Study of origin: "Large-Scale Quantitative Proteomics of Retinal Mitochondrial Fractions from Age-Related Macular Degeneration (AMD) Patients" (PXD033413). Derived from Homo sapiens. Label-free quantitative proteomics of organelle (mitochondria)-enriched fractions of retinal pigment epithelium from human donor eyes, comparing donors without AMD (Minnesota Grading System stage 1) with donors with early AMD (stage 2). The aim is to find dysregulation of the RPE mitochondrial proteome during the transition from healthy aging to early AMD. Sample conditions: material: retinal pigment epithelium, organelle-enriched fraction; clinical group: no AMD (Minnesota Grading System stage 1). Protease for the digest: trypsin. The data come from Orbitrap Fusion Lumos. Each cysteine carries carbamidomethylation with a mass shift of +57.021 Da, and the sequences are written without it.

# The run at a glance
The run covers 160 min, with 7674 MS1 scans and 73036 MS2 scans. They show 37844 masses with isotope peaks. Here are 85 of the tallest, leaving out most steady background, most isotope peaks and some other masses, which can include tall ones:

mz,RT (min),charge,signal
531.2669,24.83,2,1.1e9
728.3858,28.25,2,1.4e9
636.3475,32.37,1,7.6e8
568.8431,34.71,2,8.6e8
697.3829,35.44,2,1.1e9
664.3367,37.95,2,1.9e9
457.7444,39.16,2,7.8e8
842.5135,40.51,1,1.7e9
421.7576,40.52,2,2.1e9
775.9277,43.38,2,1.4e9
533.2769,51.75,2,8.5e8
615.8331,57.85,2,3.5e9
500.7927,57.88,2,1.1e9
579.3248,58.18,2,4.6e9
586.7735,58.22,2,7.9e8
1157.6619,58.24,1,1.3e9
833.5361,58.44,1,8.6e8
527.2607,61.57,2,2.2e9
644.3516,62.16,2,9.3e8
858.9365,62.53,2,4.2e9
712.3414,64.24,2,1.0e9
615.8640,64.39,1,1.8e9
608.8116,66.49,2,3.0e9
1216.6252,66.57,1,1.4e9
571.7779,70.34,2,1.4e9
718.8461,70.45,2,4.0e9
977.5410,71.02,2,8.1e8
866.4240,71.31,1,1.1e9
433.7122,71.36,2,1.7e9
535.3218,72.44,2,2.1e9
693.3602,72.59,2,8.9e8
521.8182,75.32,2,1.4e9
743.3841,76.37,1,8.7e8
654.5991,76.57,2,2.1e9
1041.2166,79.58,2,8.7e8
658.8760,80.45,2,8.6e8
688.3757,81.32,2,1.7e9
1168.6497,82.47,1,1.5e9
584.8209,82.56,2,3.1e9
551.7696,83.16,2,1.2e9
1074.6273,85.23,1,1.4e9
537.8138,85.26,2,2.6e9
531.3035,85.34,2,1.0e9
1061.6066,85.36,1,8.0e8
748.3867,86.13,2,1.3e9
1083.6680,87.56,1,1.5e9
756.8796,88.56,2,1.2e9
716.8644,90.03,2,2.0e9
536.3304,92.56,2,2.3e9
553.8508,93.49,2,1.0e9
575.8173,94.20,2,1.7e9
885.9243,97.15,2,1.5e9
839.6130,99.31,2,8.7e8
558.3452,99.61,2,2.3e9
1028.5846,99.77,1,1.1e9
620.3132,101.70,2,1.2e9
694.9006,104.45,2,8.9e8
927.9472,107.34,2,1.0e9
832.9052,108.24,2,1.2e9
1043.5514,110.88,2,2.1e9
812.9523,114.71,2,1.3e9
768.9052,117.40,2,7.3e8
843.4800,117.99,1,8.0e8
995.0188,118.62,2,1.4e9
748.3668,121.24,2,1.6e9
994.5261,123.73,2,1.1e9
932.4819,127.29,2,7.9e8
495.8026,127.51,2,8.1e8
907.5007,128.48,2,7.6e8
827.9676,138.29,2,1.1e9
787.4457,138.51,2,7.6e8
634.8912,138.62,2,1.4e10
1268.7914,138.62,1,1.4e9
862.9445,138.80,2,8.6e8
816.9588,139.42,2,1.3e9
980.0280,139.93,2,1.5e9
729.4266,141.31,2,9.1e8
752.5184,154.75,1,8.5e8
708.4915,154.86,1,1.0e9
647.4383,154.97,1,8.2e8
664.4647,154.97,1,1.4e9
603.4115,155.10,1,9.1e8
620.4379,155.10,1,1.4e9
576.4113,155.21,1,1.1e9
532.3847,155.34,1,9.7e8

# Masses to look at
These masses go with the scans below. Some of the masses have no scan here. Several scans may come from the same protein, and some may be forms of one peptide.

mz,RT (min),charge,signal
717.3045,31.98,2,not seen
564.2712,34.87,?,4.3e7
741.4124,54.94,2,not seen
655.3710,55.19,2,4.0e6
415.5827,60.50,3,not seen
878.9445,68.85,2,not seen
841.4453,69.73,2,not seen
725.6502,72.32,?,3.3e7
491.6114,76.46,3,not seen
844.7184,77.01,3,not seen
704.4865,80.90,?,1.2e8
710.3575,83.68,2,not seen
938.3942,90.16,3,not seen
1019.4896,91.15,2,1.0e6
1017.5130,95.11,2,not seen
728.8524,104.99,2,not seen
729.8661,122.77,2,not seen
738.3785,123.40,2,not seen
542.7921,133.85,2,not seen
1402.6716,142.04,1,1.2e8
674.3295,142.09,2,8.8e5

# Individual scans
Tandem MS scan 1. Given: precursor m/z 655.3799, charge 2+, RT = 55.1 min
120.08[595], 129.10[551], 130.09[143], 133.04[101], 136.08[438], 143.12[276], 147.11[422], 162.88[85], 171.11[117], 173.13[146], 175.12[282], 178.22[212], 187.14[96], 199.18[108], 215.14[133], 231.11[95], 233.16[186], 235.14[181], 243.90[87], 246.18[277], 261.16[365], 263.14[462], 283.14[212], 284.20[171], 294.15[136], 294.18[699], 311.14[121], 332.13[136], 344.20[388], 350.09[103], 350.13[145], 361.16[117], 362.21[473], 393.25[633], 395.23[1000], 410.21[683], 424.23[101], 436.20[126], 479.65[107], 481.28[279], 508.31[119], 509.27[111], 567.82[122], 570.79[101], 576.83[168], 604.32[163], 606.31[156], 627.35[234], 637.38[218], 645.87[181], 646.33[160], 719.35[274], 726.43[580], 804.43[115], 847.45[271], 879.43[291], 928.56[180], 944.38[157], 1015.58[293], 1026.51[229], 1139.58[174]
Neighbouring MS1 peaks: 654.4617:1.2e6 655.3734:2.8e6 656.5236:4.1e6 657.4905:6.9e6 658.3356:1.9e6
Likeliest peptide: no peptide assigned

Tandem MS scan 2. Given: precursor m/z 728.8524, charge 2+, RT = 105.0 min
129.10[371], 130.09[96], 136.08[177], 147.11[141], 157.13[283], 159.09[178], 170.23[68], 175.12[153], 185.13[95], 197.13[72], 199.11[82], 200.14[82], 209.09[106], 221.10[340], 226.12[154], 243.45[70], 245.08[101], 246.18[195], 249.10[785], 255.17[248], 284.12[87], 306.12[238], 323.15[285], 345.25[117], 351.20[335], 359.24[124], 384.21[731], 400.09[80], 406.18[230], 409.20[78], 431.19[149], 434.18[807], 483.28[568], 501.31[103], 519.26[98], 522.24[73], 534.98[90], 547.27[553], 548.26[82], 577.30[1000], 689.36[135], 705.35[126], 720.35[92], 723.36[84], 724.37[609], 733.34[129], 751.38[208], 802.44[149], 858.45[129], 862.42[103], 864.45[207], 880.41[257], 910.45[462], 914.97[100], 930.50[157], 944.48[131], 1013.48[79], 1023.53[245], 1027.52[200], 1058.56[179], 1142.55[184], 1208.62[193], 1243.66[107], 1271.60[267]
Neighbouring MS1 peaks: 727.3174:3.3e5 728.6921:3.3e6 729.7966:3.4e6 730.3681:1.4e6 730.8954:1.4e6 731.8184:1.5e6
Likeliest peptide: (pyro)-QHGQLWFPEGFK (confidence 0.99)
Peak annotations:
| m/z | ion |
|---|---|
| 129.10 | y1-H2O |
| 130.09 | y1-NH3 |
| 147.11 | y1 |
| 159.09 | immonium W |
| 221.10 | a2 |
| 249.10 | b2 |
| 284.12 | int. PEG |
| 306.12 | b3 |
| 323.15 | int. HGQ |
| 351.20 | y3 |
| 406.18 | a4 |
| 431.19 | int. FPEG |
| 434.18 | b4 |
| 547.27 | b5 |
| 577.30 | y5 |
| 705.35 | a6 |
| 724.37 | y6 |
| 733.34 | b6 |
| 880.41 | b7 |
| 910.45 | y7 |
| 1023.53 | y8 |
| 1208.62 | y10 |

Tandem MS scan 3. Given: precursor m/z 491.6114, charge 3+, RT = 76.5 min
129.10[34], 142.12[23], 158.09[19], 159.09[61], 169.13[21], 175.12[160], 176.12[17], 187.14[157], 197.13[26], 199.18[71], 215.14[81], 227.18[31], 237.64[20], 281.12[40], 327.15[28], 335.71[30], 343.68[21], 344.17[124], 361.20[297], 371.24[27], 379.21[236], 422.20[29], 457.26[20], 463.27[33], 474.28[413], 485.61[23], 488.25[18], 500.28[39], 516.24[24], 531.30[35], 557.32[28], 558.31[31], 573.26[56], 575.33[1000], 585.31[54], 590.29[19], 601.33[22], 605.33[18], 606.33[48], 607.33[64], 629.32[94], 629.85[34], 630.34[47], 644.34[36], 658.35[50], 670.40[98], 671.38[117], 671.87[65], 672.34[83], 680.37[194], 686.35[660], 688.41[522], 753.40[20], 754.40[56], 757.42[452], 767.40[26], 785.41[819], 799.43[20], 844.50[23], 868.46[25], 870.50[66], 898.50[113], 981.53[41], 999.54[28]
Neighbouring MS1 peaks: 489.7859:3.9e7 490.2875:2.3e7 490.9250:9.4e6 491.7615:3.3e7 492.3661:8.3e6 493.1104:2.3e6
Likeliest peptide: ITREEGVLTLWR (confidence 0.99)
Peak annotations:
| m/z | ion |
|---|---|
| 158.09 | y1-NH3 |
| 159.09 | immonium W |
| 175.12 | y1 |
| 176.12 | y1 isotope |
| 187.14 | a2 |
| 197.13 | b2-H2O |
| 215.14 | b2 |
| 237.64 | y3 2+ |
| 335.71 | y5-H2O 2+ |
| 343.68 | b6 2+ |
| 344.17 | y2-NH3 |
| 361.20 | y2 |
| 371.24 | b3 |
| 457.26 | y3-NH3 |
| 474.28 | y3 |
| 485.61 | prec-H2O 3+ |
| 500.28 | b4 |
| 516.24 | int. TREE |
| 557.32 | y4-H2O |
| 575.33 | y4 |
| 601.33 | a5 |
| 629.32 | b5 |
| 629.85 | y10 2+ |
| 658.35 | a6 |
| 670.40 | y5-H2O |
| 680.37 | y11 2+ |
| 686.35 | b6 |
| 688.41 | y5 |
| 757.42 | a7 |
| 767.40 | b7-H2O |
| 785.41 | b7 |
| 844.50 | y7 |
| 870.50 | a8 |
| 898.50 | b8 |
| 981.53 | b9-H2O |
| 999.54 | b9 |

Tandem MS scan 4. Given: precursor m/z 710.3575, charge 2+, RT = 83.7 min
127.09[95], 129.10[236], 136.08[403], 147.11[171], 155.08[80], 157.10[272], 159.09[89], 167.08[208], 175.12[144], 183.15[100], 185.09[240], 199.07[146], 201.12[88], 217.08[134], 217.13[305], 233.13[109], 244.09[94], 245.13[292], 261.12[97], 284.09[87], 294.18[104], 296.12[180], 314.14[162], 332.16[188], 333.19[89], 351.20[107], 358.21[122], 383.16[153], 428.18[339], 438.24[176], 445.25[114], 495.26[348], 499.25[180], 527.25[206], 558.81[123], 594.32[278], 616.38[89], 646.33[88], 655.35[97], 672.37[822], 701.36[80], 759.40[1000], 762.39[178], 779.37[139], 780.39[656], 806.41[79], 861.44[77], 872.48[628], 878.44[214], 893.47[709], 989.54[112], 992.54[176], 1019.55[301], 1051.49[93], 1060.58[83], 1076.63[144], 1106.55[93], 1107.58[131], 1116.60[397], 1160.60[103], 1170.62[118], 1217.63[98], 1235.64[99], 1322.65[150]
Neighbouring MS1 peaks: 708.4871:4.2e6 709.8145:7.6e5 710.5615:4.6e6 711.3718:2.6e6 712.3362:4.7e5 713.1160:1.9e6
Likeliest peptide: ESSPFLSPLEASR (confidence 0.99)
Peak annotations:
| m/z | ion |
|---|---|
| 175.12 | y1 |
| 199.07 | b2-H2O |
| 217.08 | b2 |
| 332.16 | int. SPF |
| 333.19 | y3 |
| 358.21 | int. PFL |
| 383.16 | b4-H2O |
| 445.25 | int. SPFL |
| 558.81 | y10 2+ |
| 672.37 | y6 |
| 759.40 | y7 |
| 872.48 | y8 |
| 1019.55 | y9 |
| 1116.60 | y10 |

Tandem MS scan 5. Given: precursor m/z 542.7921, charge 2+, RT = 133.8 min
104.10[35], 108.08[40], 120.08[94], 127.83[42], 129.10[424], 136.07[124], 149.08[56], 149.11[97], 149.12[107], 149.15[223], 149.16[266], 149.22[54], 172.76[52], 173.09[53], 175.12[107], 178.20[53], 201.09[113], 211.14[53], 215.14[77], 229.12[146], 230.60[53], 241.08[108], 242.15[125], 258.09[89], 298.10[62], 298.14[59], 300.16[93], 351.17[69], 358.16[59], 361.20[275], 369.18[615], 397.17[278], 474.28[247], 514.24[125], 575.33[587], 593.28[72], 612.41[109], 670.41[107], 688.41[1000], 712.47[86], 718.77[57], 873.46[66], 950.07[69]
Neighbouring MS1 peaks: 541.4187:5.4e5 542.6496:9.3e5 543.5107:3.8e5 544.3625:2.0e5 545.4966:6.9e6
Against scan 3, this peptide measures about 388.24 Da lighter. The peaks in common include scan 3's y1, y2, y3, y4 and y5. Shifted by that mass: that scan's b5 to 241.08 (b2 here), b6 to 298.10 (b3 here), b7 to 397.17 (b4 here).
Likeliest peptide: (pyro)-EEGVLTLWR (confidence 0.75)
Peak annotations:
| m/z | ion |
|---|---|
| 175.12 | y1 |
| 215.14 | int. LT |
| 241.08 | b2 |
| 298.10 | b3 |
| 361.20 | y2 |
| 369.18 | a4 |
| 397.17 | b4 |
| 474.28 | y3 |
| 575.33 | y4 |
| 670.41 | y5-H2O |
| 688.41 | y5 |

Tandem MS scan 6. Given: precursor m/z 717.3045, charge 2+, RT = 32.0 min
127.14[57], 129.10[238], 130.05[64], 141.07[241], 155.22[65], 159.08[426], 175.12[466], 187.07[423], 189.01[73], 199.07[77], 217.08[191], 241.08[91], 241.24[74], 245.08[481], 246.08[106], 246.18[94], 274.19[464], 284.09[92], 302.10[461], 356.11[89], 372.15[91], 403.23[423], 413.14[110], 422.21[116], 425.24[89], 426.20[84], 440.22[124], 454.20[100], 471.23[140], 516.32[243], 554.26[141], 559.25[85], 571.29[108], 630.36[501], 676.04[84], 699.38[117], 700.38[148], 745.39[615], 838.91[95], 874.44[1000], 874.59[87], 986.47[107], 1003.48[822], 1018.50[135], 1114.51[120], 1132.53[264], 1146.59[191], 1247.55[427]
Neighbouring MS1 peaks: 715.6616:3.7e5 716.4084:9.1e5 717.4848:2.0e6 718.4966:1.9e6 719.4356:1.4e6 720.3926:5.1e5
Likeliest peptide: GEDEEEN(deam)NLEVR (confidence 0.95)
Peak annotations:
| m/z | ion |
|---|---|
| 159.08 | a2 |
| 175.12 | y1 |
| 187.07 | b2 |
| 217.08 | int. ED-CO |
| 245.08 | int. ED |
| 274.19 | y2 |
| 284.09 | b3-H2O |
| 302.10 | b3 |
| 403.23 | y3 |
| 413.14 | b4-H2O |
| 516.32 | y4 |
| 630.36 | y5 |
| 745.39 | y6 |
| 874.44 | y7 |
| 1003.48 | y8 |
| 1114.51 | y9-H2O |
| 1132.53 | y9 |
| 1247.55 | y10 |

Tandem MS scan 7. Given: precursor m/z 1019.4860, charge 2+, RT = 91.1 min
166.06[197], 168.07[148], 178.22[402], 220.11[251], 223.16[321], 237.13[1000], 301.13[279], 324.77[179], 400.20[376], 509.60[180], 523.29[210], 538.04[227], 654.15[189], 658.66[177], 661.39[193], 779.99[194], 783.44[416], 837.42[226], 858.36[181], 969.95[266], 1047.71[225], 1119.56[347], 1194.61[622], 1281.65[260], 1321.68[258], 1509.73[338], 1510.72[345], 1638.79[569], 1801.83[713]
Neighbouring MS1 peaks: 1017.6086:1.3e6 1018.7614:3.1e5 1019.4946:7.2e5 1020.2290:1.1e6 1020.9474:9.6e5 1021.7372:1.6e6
Likeliest peptide: VHYENNSPFLTITS(fo)MTR (confidence 0.15) or VHYENNSPFLT(fo)ITSMTR (confidence 0.05) or VHYENNSPFLTIT(fo)SMTR (confidence 0.05) or VHYENNSPFLTITSMT(fo)R (confidence 0.05)
Peak annotations for the first candidate:
| m/z | ion |
|---|---|
| 237.13 | b2 |
| 301.13 | int. HY |
| 400.20 | b3 |
| 837.42 | y7 |
| 969.95 | y16 2+ |
| 1194.61 | y10 |
| 1281.65 | y11 |
| 1509.73 | y13 |
| 1510.72 | y13 isotope |
| 1638.79 | y14 |
| 1801.83 | y15 |

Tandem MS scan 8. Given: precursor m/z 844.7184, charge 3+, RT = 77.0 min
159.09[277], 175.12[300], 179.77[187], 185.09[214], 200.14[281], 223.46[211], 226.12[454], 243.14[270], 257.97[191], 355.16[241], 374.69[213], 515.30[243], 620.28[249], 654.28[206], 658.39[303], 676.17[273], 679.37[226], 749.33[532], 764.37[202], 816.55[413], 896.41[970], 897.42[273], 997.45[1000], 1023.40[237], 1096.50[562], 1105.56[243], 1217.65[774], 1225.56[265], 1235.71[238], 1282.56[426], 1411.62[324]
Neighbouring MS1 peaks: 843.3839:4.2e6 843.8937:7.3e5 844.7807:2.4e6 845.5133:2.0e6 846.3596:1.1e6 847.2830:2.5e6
Likeliest peptide: NKAPSPDWPQEGEVTFENAEMR (confidence 0.90)
Peak annotations:
| m/z | ion |
|---|---|
| 159.09 | immonium W |
| 175.12 | y1 |
| 185.09 | int. PS |
| 200.14 | int. KA |
| 226.12 | b2-NH3 |
| 243.14 | b2 |
| 355.16 | int. PQE |
| 620.28 | y5 |
| 749.33 | y6 |
| 896.41 | b8 |
| 997.45 | y8 |
| 1096.50 | y9 |
| 1225.56 | y10 |
| 1282.56 | y11 |
| 1411.62 | y12 |

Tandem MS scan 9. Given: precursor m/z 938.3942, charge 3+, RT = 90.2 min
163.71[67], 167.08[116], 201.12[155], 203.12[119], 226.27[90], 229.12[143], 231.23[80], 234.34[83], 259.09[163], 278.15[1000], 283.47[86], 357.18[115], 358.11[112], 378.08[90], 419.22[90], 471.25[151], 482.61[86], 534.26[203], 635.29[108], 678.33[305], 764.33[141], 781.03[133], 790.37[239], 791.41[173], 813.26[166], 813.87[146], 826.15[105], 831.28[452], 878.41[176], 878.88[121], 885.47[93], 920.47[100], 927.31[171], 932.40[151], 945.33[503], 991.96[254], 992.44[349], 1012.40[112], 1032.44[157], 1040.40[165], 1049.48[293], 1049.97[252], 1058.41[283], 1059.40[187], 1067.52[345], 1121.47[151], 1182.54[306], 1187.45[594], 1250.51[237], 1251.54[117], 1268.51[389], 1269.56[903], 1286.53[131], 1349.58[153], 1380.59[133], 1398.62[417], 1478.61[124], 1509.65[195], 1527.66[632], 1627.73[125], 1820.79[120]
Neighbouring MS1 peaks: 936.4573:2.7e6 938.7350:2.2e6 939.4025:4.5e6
Likeliest peptide: (pyro)-QMDDDKDGGIEVEESDEFIREDMK (confidence 0.99)
Peak annotations:
| m/z | ion |
|---|---|
| 201.12 | int. EV-CO |
| 229.12 | int. EV |
| 259.09 | int. EE |
| 278.15 | y2 |
| 357.18 | int. GGIE |
| 358.11 | b3 |
| 534.26 | y8 2+ |
| 635.29 | y10 2+ |
| 678.33 | y5 |
| 764.33 | y12 2+ |
| 791.41 | y6 |
| 813.26 | b7-H2O |
| 813.87 | y13 2+ |
| 831.28 | b7 |
| 878.41 | y14 2+ |
| 920.47 | y7-H2O |
| 927.31 | b9-H2O |
| 932.40 | prec-H2O 3+ |
| 945.33 | b9 |
| 991.96 | y17 2+ |
| 1040.40 | b10-H2O |
| 1049.48 | y18 2+ |
| 1058.41 | b10 |
| 1067.52 | y8 |
| 1182.54 | y9 |
| 1187.45 | b11 |
| 1268.51 | b22 2+ |
| 1269.56 | y10 |
| 1286.53 | b12 |
| 1380.59 | y11-H2O |
| 1398.62 | y11 |
| 1509.65 | y12-H2O |
| 1527.66 | y12 |

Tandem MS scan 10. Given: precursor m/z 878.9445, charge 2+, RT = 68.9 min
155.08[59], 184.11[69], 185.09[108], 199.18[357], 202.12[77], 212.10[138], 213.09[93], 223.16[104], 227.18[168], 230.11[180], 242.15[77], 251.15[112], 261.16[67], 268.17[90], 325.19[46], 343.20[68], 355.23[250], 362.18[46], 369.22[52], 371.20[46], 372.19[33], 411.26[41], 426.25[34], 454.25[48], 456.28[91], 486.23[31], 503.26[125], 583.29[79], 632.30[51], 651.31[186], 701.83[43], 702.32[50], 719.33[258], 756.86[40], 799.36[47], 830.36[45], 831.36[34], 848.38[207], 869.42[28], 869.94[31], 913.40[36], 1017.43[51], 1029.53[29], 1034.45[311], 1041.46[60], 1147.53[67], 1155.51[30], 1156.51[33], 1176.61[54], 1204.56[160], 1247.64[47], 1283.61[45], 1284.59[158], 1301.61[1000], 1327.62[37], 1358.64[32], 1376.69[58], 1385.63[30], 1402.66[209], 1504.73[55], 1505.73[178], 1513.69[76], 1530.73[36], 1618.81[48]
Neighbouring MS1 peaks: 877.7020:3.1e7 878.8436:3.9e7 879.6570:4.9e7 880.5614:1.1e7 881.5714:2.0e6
Likeliest peptide: IIQTPGLWESENQNK (confidence 0.99)
Peak annotations:
| m/z | ion |
|---|---|
| 155.08 | int. PG |
| 199.18 | a2 |
| 202.12 | int. QT-CO |
| 212.10 | int. QT-H2O |
| 227.18 | b2 |
| 230.11 | int. QT |
| 242.15 | int. IQ |
| 261.16 | y2 |
| 268.17 | int. PGL |
| 325.19 | int. IQT-H2O |
| 343.20 | int. IQT |
| 355.23 | b3 |
| 372.19 | y3-NH3 |
| 454.25 | int. PGLW |
| 456.28 | b4 |
| 486.23 | y4-NH3 |
| 503.26 | y4 |
| 583.29 | int. PGLWE |
| 632.30 | y5 |
| 651.31 | y11 2+ |
| 701.83 | y12 2+ |
| 719.33 | y6 |
| 756.86 | y13-H2O 2+ |
| 830.36 | y7-H2O |
| 831.36 | y7-NH3 |
| 848.38 | y7 |
| 869.94 | prec-H2O 2+ |
| 1017.43 | y8-NH3 |
| 1034.45 | y8 |
| 1147.53 | y9 |
| 1204.56 | y10 |
| 1283.61 | y11-H2O |
| 1284.59 | y11-NH3 |
| 1301.61 | y11 |
| 1385.63 | y12-NH3 |
| 1402.66 | y12 |
| 1513.69 | y13-NH3 |
| 1530.73 | y13 |

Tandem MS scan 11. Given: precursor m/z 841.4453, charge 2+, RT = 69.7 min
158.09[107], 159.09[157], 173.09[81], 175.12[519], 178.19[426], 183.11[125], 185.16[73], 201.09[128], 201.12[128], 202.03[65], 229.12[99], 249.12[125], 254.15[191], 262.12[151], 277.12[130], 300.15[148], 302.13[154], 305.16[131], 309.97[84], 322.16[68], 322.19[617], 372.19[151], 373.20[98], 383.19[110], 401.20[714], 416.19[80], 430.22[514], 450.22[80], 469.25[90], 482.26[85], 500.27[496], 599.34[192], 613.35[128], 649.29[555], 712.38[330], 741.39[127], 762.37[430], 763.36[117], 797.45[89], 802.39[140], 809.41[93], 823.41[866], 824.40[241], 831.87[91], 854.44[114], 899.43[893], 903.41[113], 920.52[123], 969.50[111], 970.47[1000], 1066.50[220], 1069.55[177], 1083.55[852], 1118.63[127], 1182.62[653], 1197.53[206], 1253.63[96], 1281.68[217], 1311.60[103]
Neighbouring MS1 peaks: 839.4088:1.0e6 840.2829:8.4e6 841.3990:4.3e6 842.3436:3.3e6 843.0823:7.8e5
Likeliest peptide: VTAEVVLAHLGGGS(fo)TSR (confidence 0.35) or VTAEVVLAHLGGGSTS(fo)R (confidence 0.35) or VTAEVVLAHLGGGST(fo)SR (confidence 0.15)
Peak annotations for the first candidate:
| m/z | ion |
|---|---|
| 158.09 | y1-NH3 |
| 173.09 | int. TA |
| 175.12 | y1 |
| 183.11 | b2-H2O |
| 201.09 | int. AE |
| 201.12 | b2 |
| 229.12 | int. EV |
| 254.15 | b3-H2O |
| 300.15 | int. AEV |
| 302.13 | int. TAE |
| 322.19 | int. LAH |
| 383.19 | b4-H2O |
| 401.20 | b4 |
| 450.22 | y9 2+ |
| 482.26 | b5-H2O |
| 500.27 | b5 |
| 599.34 | b6 |
| 649.29 | y7 |
| 741.39 | y15 2+ |
| 762.37 | y8 |
| 899.43 | y9 |
| 920.52 | b9 |
| 970.47 | y10 |
| 1083.55 | y11 |
| 1182.62 | y12 |
| 1281.68 | y13 |

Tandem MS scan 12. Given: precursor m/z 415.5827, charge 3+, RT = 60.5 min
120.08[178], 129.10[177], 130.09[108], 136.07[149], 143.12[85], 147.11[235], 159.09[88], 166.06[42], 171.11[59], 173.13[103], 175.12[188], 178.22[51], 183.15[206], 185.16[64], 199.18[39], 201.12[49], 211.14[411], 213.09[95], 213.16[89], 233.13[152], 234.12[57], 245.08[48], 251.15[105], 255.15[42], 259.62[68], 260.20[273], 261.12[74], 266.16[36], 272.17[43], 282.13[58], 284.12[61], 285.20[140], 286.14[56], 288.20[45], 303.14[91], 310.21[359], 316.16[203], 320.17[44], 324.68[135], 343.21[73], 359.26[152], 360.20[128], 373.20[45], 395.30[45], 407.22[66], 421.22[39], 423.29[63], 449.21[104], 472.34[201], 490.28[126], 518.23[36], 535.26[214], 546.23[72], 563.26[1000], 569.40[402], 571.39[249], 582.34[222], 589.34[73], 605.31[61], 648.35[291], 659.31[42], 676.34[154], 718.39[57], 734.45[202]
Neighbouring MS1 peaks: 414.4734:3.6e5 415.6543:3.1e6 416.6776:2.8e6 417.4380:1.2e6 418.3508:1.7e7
Likeliest peptide: YRENLPLVLK (confidence 0.99)
Peak annotations:
| m/z | ion |
|---|---|
| 129.10 | y1-H2O |
| 130.09 | y1-NH3 |
| 136.07 | immonium Y |
| 147.11 | y1 |
| 260.20 | y2 |
| 282.13 | b4 2+ |
| 285.20 | y5 2+ |
| 303.14 | b2-NH3 |
| 310.21 | int. PLV |
| 320.17 | b2 |
| 359.26 | y3 |
| 421.22 | a3 |
| 423.29 | int. LPLV |
| 449.21 | b3 |
| 535.26 | a4 |
| 546.23 | b4-NH3 |
| 563.26 | b4 |
| 569.40 | y5 |
| 648.35 | a5 |
| 659.31 | b5-NH3 |
| 676.34 | b5 |

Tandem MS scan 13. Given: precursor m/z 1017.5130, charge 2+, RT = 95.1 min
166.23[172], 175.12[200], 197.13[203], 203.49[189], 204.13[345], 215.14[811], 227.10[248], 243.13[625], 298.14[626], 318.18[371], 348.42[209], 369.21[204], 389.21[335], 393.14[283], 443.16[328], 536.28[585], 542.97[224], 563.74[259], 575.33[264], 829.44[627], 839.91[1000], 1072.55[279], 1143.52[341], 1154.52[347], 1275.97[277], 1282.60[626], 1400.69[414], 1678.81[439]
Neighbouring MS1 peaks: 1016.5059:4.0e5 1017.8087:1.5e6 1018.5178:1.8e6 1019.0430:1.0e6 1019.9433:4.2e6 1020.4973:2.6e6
Likeliest peptide: EILPEAVKDTGDMVFANGK (confidence 0.90)
Peak annotations:
| m/z | ion |
|---|---|
| 204.13 | y2 |
| 215.14 | a2 |
| 227.10 | int. PE |
| 243.13 | b2 |
| 298.14 | int. PEA |
| 318.18 | y3 |
| 389.21 | y4 |
| 536.28 | y5 |
| 839.91 | y16 2+ |
| 1154.52 | y11 |
| 1282.60 | y12 |
| 1678.81 | y16 |

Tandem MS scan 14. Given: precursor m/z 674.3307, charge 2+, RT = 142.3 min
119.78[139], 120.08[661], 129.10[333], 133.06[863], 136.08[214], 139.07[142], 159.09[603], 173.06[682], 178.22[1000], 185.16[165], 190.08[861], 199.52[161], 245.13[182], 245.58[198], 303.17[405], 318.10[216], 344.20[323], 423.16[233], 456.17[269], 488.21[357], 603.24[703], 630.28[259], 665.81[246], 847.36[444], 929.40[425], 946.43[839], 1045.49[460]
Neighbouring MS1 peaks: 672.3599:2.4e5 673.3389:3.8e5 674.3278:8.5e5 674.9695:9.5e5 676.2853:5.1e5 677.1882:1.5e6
Likeliest peptide: DPENFPFVVLGN (confidence 0.99)
Peak annotations:
| m/z | ion |
|---|---|
| 120.08 | immonium F |
| 133.06 | y1 |
| 173.06 | y2-NH3 |
| 190.08 | y2 |
| 245.13 | int. FP |
| 303.17 | y3 |
| 344.20 | int. PFV |
| 456.17 | b4 |
| 488.21 | int. PENF |
| 603.24 | b5 |
| 847.36 | b7 |
| 929.40 | b8-NH3 |
| 946.43 | b8 |
| 1045.49 | b9 |

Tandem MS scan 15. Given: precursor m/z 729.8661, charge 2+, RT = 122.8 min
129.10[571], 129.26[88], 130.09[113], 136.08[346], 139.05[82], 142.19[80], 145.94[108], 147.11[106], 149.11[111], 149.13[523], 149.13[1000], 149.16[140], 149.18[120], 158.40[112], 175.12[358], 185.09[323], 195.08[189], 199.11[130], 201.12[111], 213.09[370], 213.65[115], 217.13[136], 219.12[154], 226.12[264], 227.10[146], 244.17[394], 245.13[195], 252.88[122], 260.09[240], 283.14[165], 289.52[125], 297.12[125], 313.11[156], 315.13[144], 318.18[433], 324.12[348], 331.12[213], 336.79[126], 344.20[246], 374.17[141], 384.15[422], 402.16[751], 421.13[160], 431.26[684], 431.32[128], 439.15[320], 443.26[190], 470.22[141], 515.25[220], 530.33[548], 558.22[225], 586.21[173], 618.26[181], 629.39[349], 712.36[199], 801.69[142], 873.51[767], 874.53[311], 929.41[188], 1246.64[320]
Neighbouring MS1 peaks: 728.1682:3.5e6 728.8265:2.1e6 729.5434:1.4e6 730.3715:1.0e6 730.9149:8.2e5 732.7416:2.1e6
Likeliest peptide: DPEN(-nh3)FPFVVLGNK (confidence 0.75)
Peak annotations:
| m/z | ion |
|---|---|
| 129.10 | y1-H2O |
| 130.09 | y1-NH3 |
| 147.11 | y1 |
| 185.09 | a2 |
| 195.08 | b2-H2O |
| 213.09 | b2 |
| 318.18 | y3 |
| 324.12 | b3-H2O |
| 344.20 | int. PFV |
| 421.13 | b4-H2O |
| 431.26 | y4 |
| 439.15 | b4 |
| 443.26 | int. PFVV |
| 530.33 | y5 |
| 558.22 | a5 |
| 586.21 | b5 |
| 629.39 | y6 |
| 873.51 | y8 |
| 929.41 | b8 |
| 1246.64 | y11 |

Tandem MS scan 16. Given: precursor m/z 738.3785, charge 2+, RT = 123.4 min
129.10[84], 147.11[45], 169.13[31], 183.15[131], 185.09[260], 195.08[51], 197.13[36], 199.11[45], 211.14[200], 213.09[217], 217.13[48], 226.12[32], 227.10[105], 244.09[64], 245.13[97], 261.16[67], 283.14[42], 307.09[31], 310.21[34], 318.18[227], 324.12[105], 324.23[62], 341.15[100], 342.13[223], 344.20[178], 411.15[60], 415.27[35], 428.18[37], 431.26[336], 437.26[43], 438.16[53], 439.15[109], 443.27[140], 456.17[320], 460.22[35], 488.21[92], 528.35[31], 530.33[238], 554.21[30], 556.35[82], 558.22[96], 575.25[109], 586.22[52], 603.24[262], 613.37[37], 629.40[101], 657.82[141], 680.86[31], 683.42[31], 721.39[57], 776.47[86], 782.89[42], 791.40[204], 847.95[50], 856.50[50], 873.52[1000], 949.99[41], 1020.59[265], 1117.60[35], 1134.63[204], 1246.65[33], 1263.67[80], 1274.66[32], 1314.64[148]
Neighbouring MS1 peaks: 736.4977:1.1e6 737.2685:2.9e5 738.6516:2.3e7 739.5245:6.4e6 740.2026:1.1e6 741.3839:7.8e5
Compared with scan 14, this peptide measures about 128.10 Da heavier. Recurring here: that scan's b4 and b5. Shifted by that mass: that scan's y1 to 261.16 (y2 here), y2 to 318.18 (y3 here), y3 to 431.26 (y4 here).
Likeliest peptide: DPENFPFVVLGNK (confidence 0.99)
Peak annotations:
| m/z | ion |
|---|---|
| 129.10 | y1-H2O |
| 147.11 | y1 |
| 185.09 | a2 |
| 195.08 | b2-H2O |
| 199.11 | int. PE-CO |
| 213.09 | b2 |
| 217.13 | int. FP-CO |
| 227.10 | int. PE |
| 244.09 | int. EN |
| 245.13 | int. FP |
| 261.16 | y2 |
| 318.18 | y3 |
| 324.12 | b3-H2O |
| 341.15 | int. PEN |
| 342.13 | b3 |
| 344.20 | int. PFV |
| 428.18 | a4 |
| 431.26 | y4 |
| 437.26 | y8 2+ |
| 438.16 | b4-H2O |
| 439.15 | b4-NH3 |
| 443.27 | int. PFVV |
| 456.17 | b4 |
| 488.21 | int. PENF |
| 530.33 | y5 |
| 556.35 | int. PFVVL |
| 575.25 | a5 |
| 586.22 | b5-NH3 |
| 603.24 | b5 |
| 613.37 | int. PFVVLG |
| 629.40 | y6 |
| 680.86 | y12 2+ |
| 776.47 | y7 |
| 856.50 | y8-NH3 |
| 873.52 | y8 |
| 1020.59 | y9 |
| 1117.60 | y10-NH3 |
| 1134.63 | y10 |
| 1246.65 | y11-NH3 |
| 1263.67 | y11 |

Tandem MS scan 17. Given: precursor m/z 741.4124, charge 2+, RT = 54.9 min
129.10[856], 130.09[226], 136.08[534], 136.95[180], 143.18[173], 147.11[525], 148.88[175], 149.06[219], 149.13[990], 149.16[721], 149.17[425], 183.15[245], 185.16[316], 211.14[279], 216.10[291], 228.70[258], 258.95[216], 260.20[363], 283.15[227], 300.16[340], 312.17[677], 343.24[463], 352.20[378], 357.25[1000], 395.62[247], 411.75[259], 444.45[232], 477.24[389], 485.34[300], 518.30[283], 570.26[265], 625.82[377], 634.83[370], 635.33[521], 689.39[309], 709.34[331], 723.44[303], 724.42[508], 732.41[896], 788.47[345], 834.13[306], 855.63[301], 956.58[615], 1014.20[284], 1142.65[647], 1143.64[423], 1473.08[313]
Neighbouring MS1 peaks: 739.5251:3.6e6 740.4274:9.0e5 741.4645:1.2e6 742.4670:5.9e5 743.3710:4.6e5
Likeliest peptide: EPLGEDSVGLKPLK (confidence 0.90)
Peak annotations:
| m/z | ion |
|---|---|
| 129.10 | y1-H2O |
| 130.09 | y1-NH3 |
| 147.11 | y1 |
| 260.20 | y2 |
| 300.16 | int. LGE |
| 357.25 | y3 |
| 485.34 | y4 |
| 732.41 | prec-H2O 2+ |
| 956.58 | y9 |
| 1142.65 | y11 |

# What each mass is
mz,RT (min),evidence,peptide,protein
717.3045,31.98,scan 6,GEDEEEN(deam)NLEVR,RPN1
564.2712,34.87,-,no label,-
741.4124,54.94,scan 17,EPLGEDSVGLKPLK,NOTCH1
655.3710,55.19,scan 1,no label,-
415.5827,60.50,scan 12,YRENLPLVLK,ABCC5
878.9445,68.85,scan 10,IIQTPGLWESENQNK,RAB18
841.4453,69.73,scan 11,VTAEVVLAHLGGGS(fo)TSR (site uncertain),RPN1
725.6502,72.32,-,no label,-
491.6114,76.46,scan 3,ITREEGVLTLWR,SLC25A11
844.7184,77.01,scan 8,NKAPSPDWPQEGEVTFENAEMR,ABCC5
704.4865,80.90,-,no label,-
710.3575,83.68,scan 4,ESSPFLSPLEASR,SLC12A4
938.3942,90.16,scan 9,(pyro)-QMDDDKDGGIEVEESDEFIREDMK,STIM2
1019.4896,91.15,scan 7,VHYENNSPFLTITS(fo)MTR (only a guess),"RPN1, if the peptide is right"
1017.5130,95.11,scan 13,EILPEAVKDTGDMVFANGK,MYRF
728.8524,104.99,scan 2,(pyro)-QHGQLWFPEGFK,NOTCH1
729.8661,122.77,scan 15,DPEN(-nh3)FPFVVLGNK (uncertain),"RAB7A, if the peptide is right"
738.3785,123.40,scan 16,DPENFPFVVLGNK,RAB7A
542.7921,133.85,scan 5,(pyro)-EEGVLTLWR (uncertain),"SLC25A11, if the peptide is right"
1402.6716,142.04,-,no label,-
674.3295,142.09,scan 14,DPENFPFVVLGN,RAB7A

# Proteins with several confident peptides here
- Scans 2 and 17: 2 peptides of Neurogenic locus notch homolog protein 1 (NOTCH1, P46531). These scans cover residues 1763-1774 and 1785-1798 of its 2555 residues.
- Scans 6 and 11: 2 peptides of Dolichyl-diphosphooligosaccharide--protein glycosyltransferase subunit 1 (RPN1, P04843). These scans cover residues 49-65 and 90-101 of its 607 residues. Scan 7 may belong here too.
- Scans 8 and 12: 2 peptides of ATP-binding cassette sub-family C member 5 (ABCC5, O15440). These scans cover residues 1180-1211 of its 1437 residues.
- Scans 14 and 16: 2 peptides of Ras-related protein Rab-7a (RAB7A, P51149). These scans cover residues 114-126 of its 207 residues. Scan 15 may belong here too.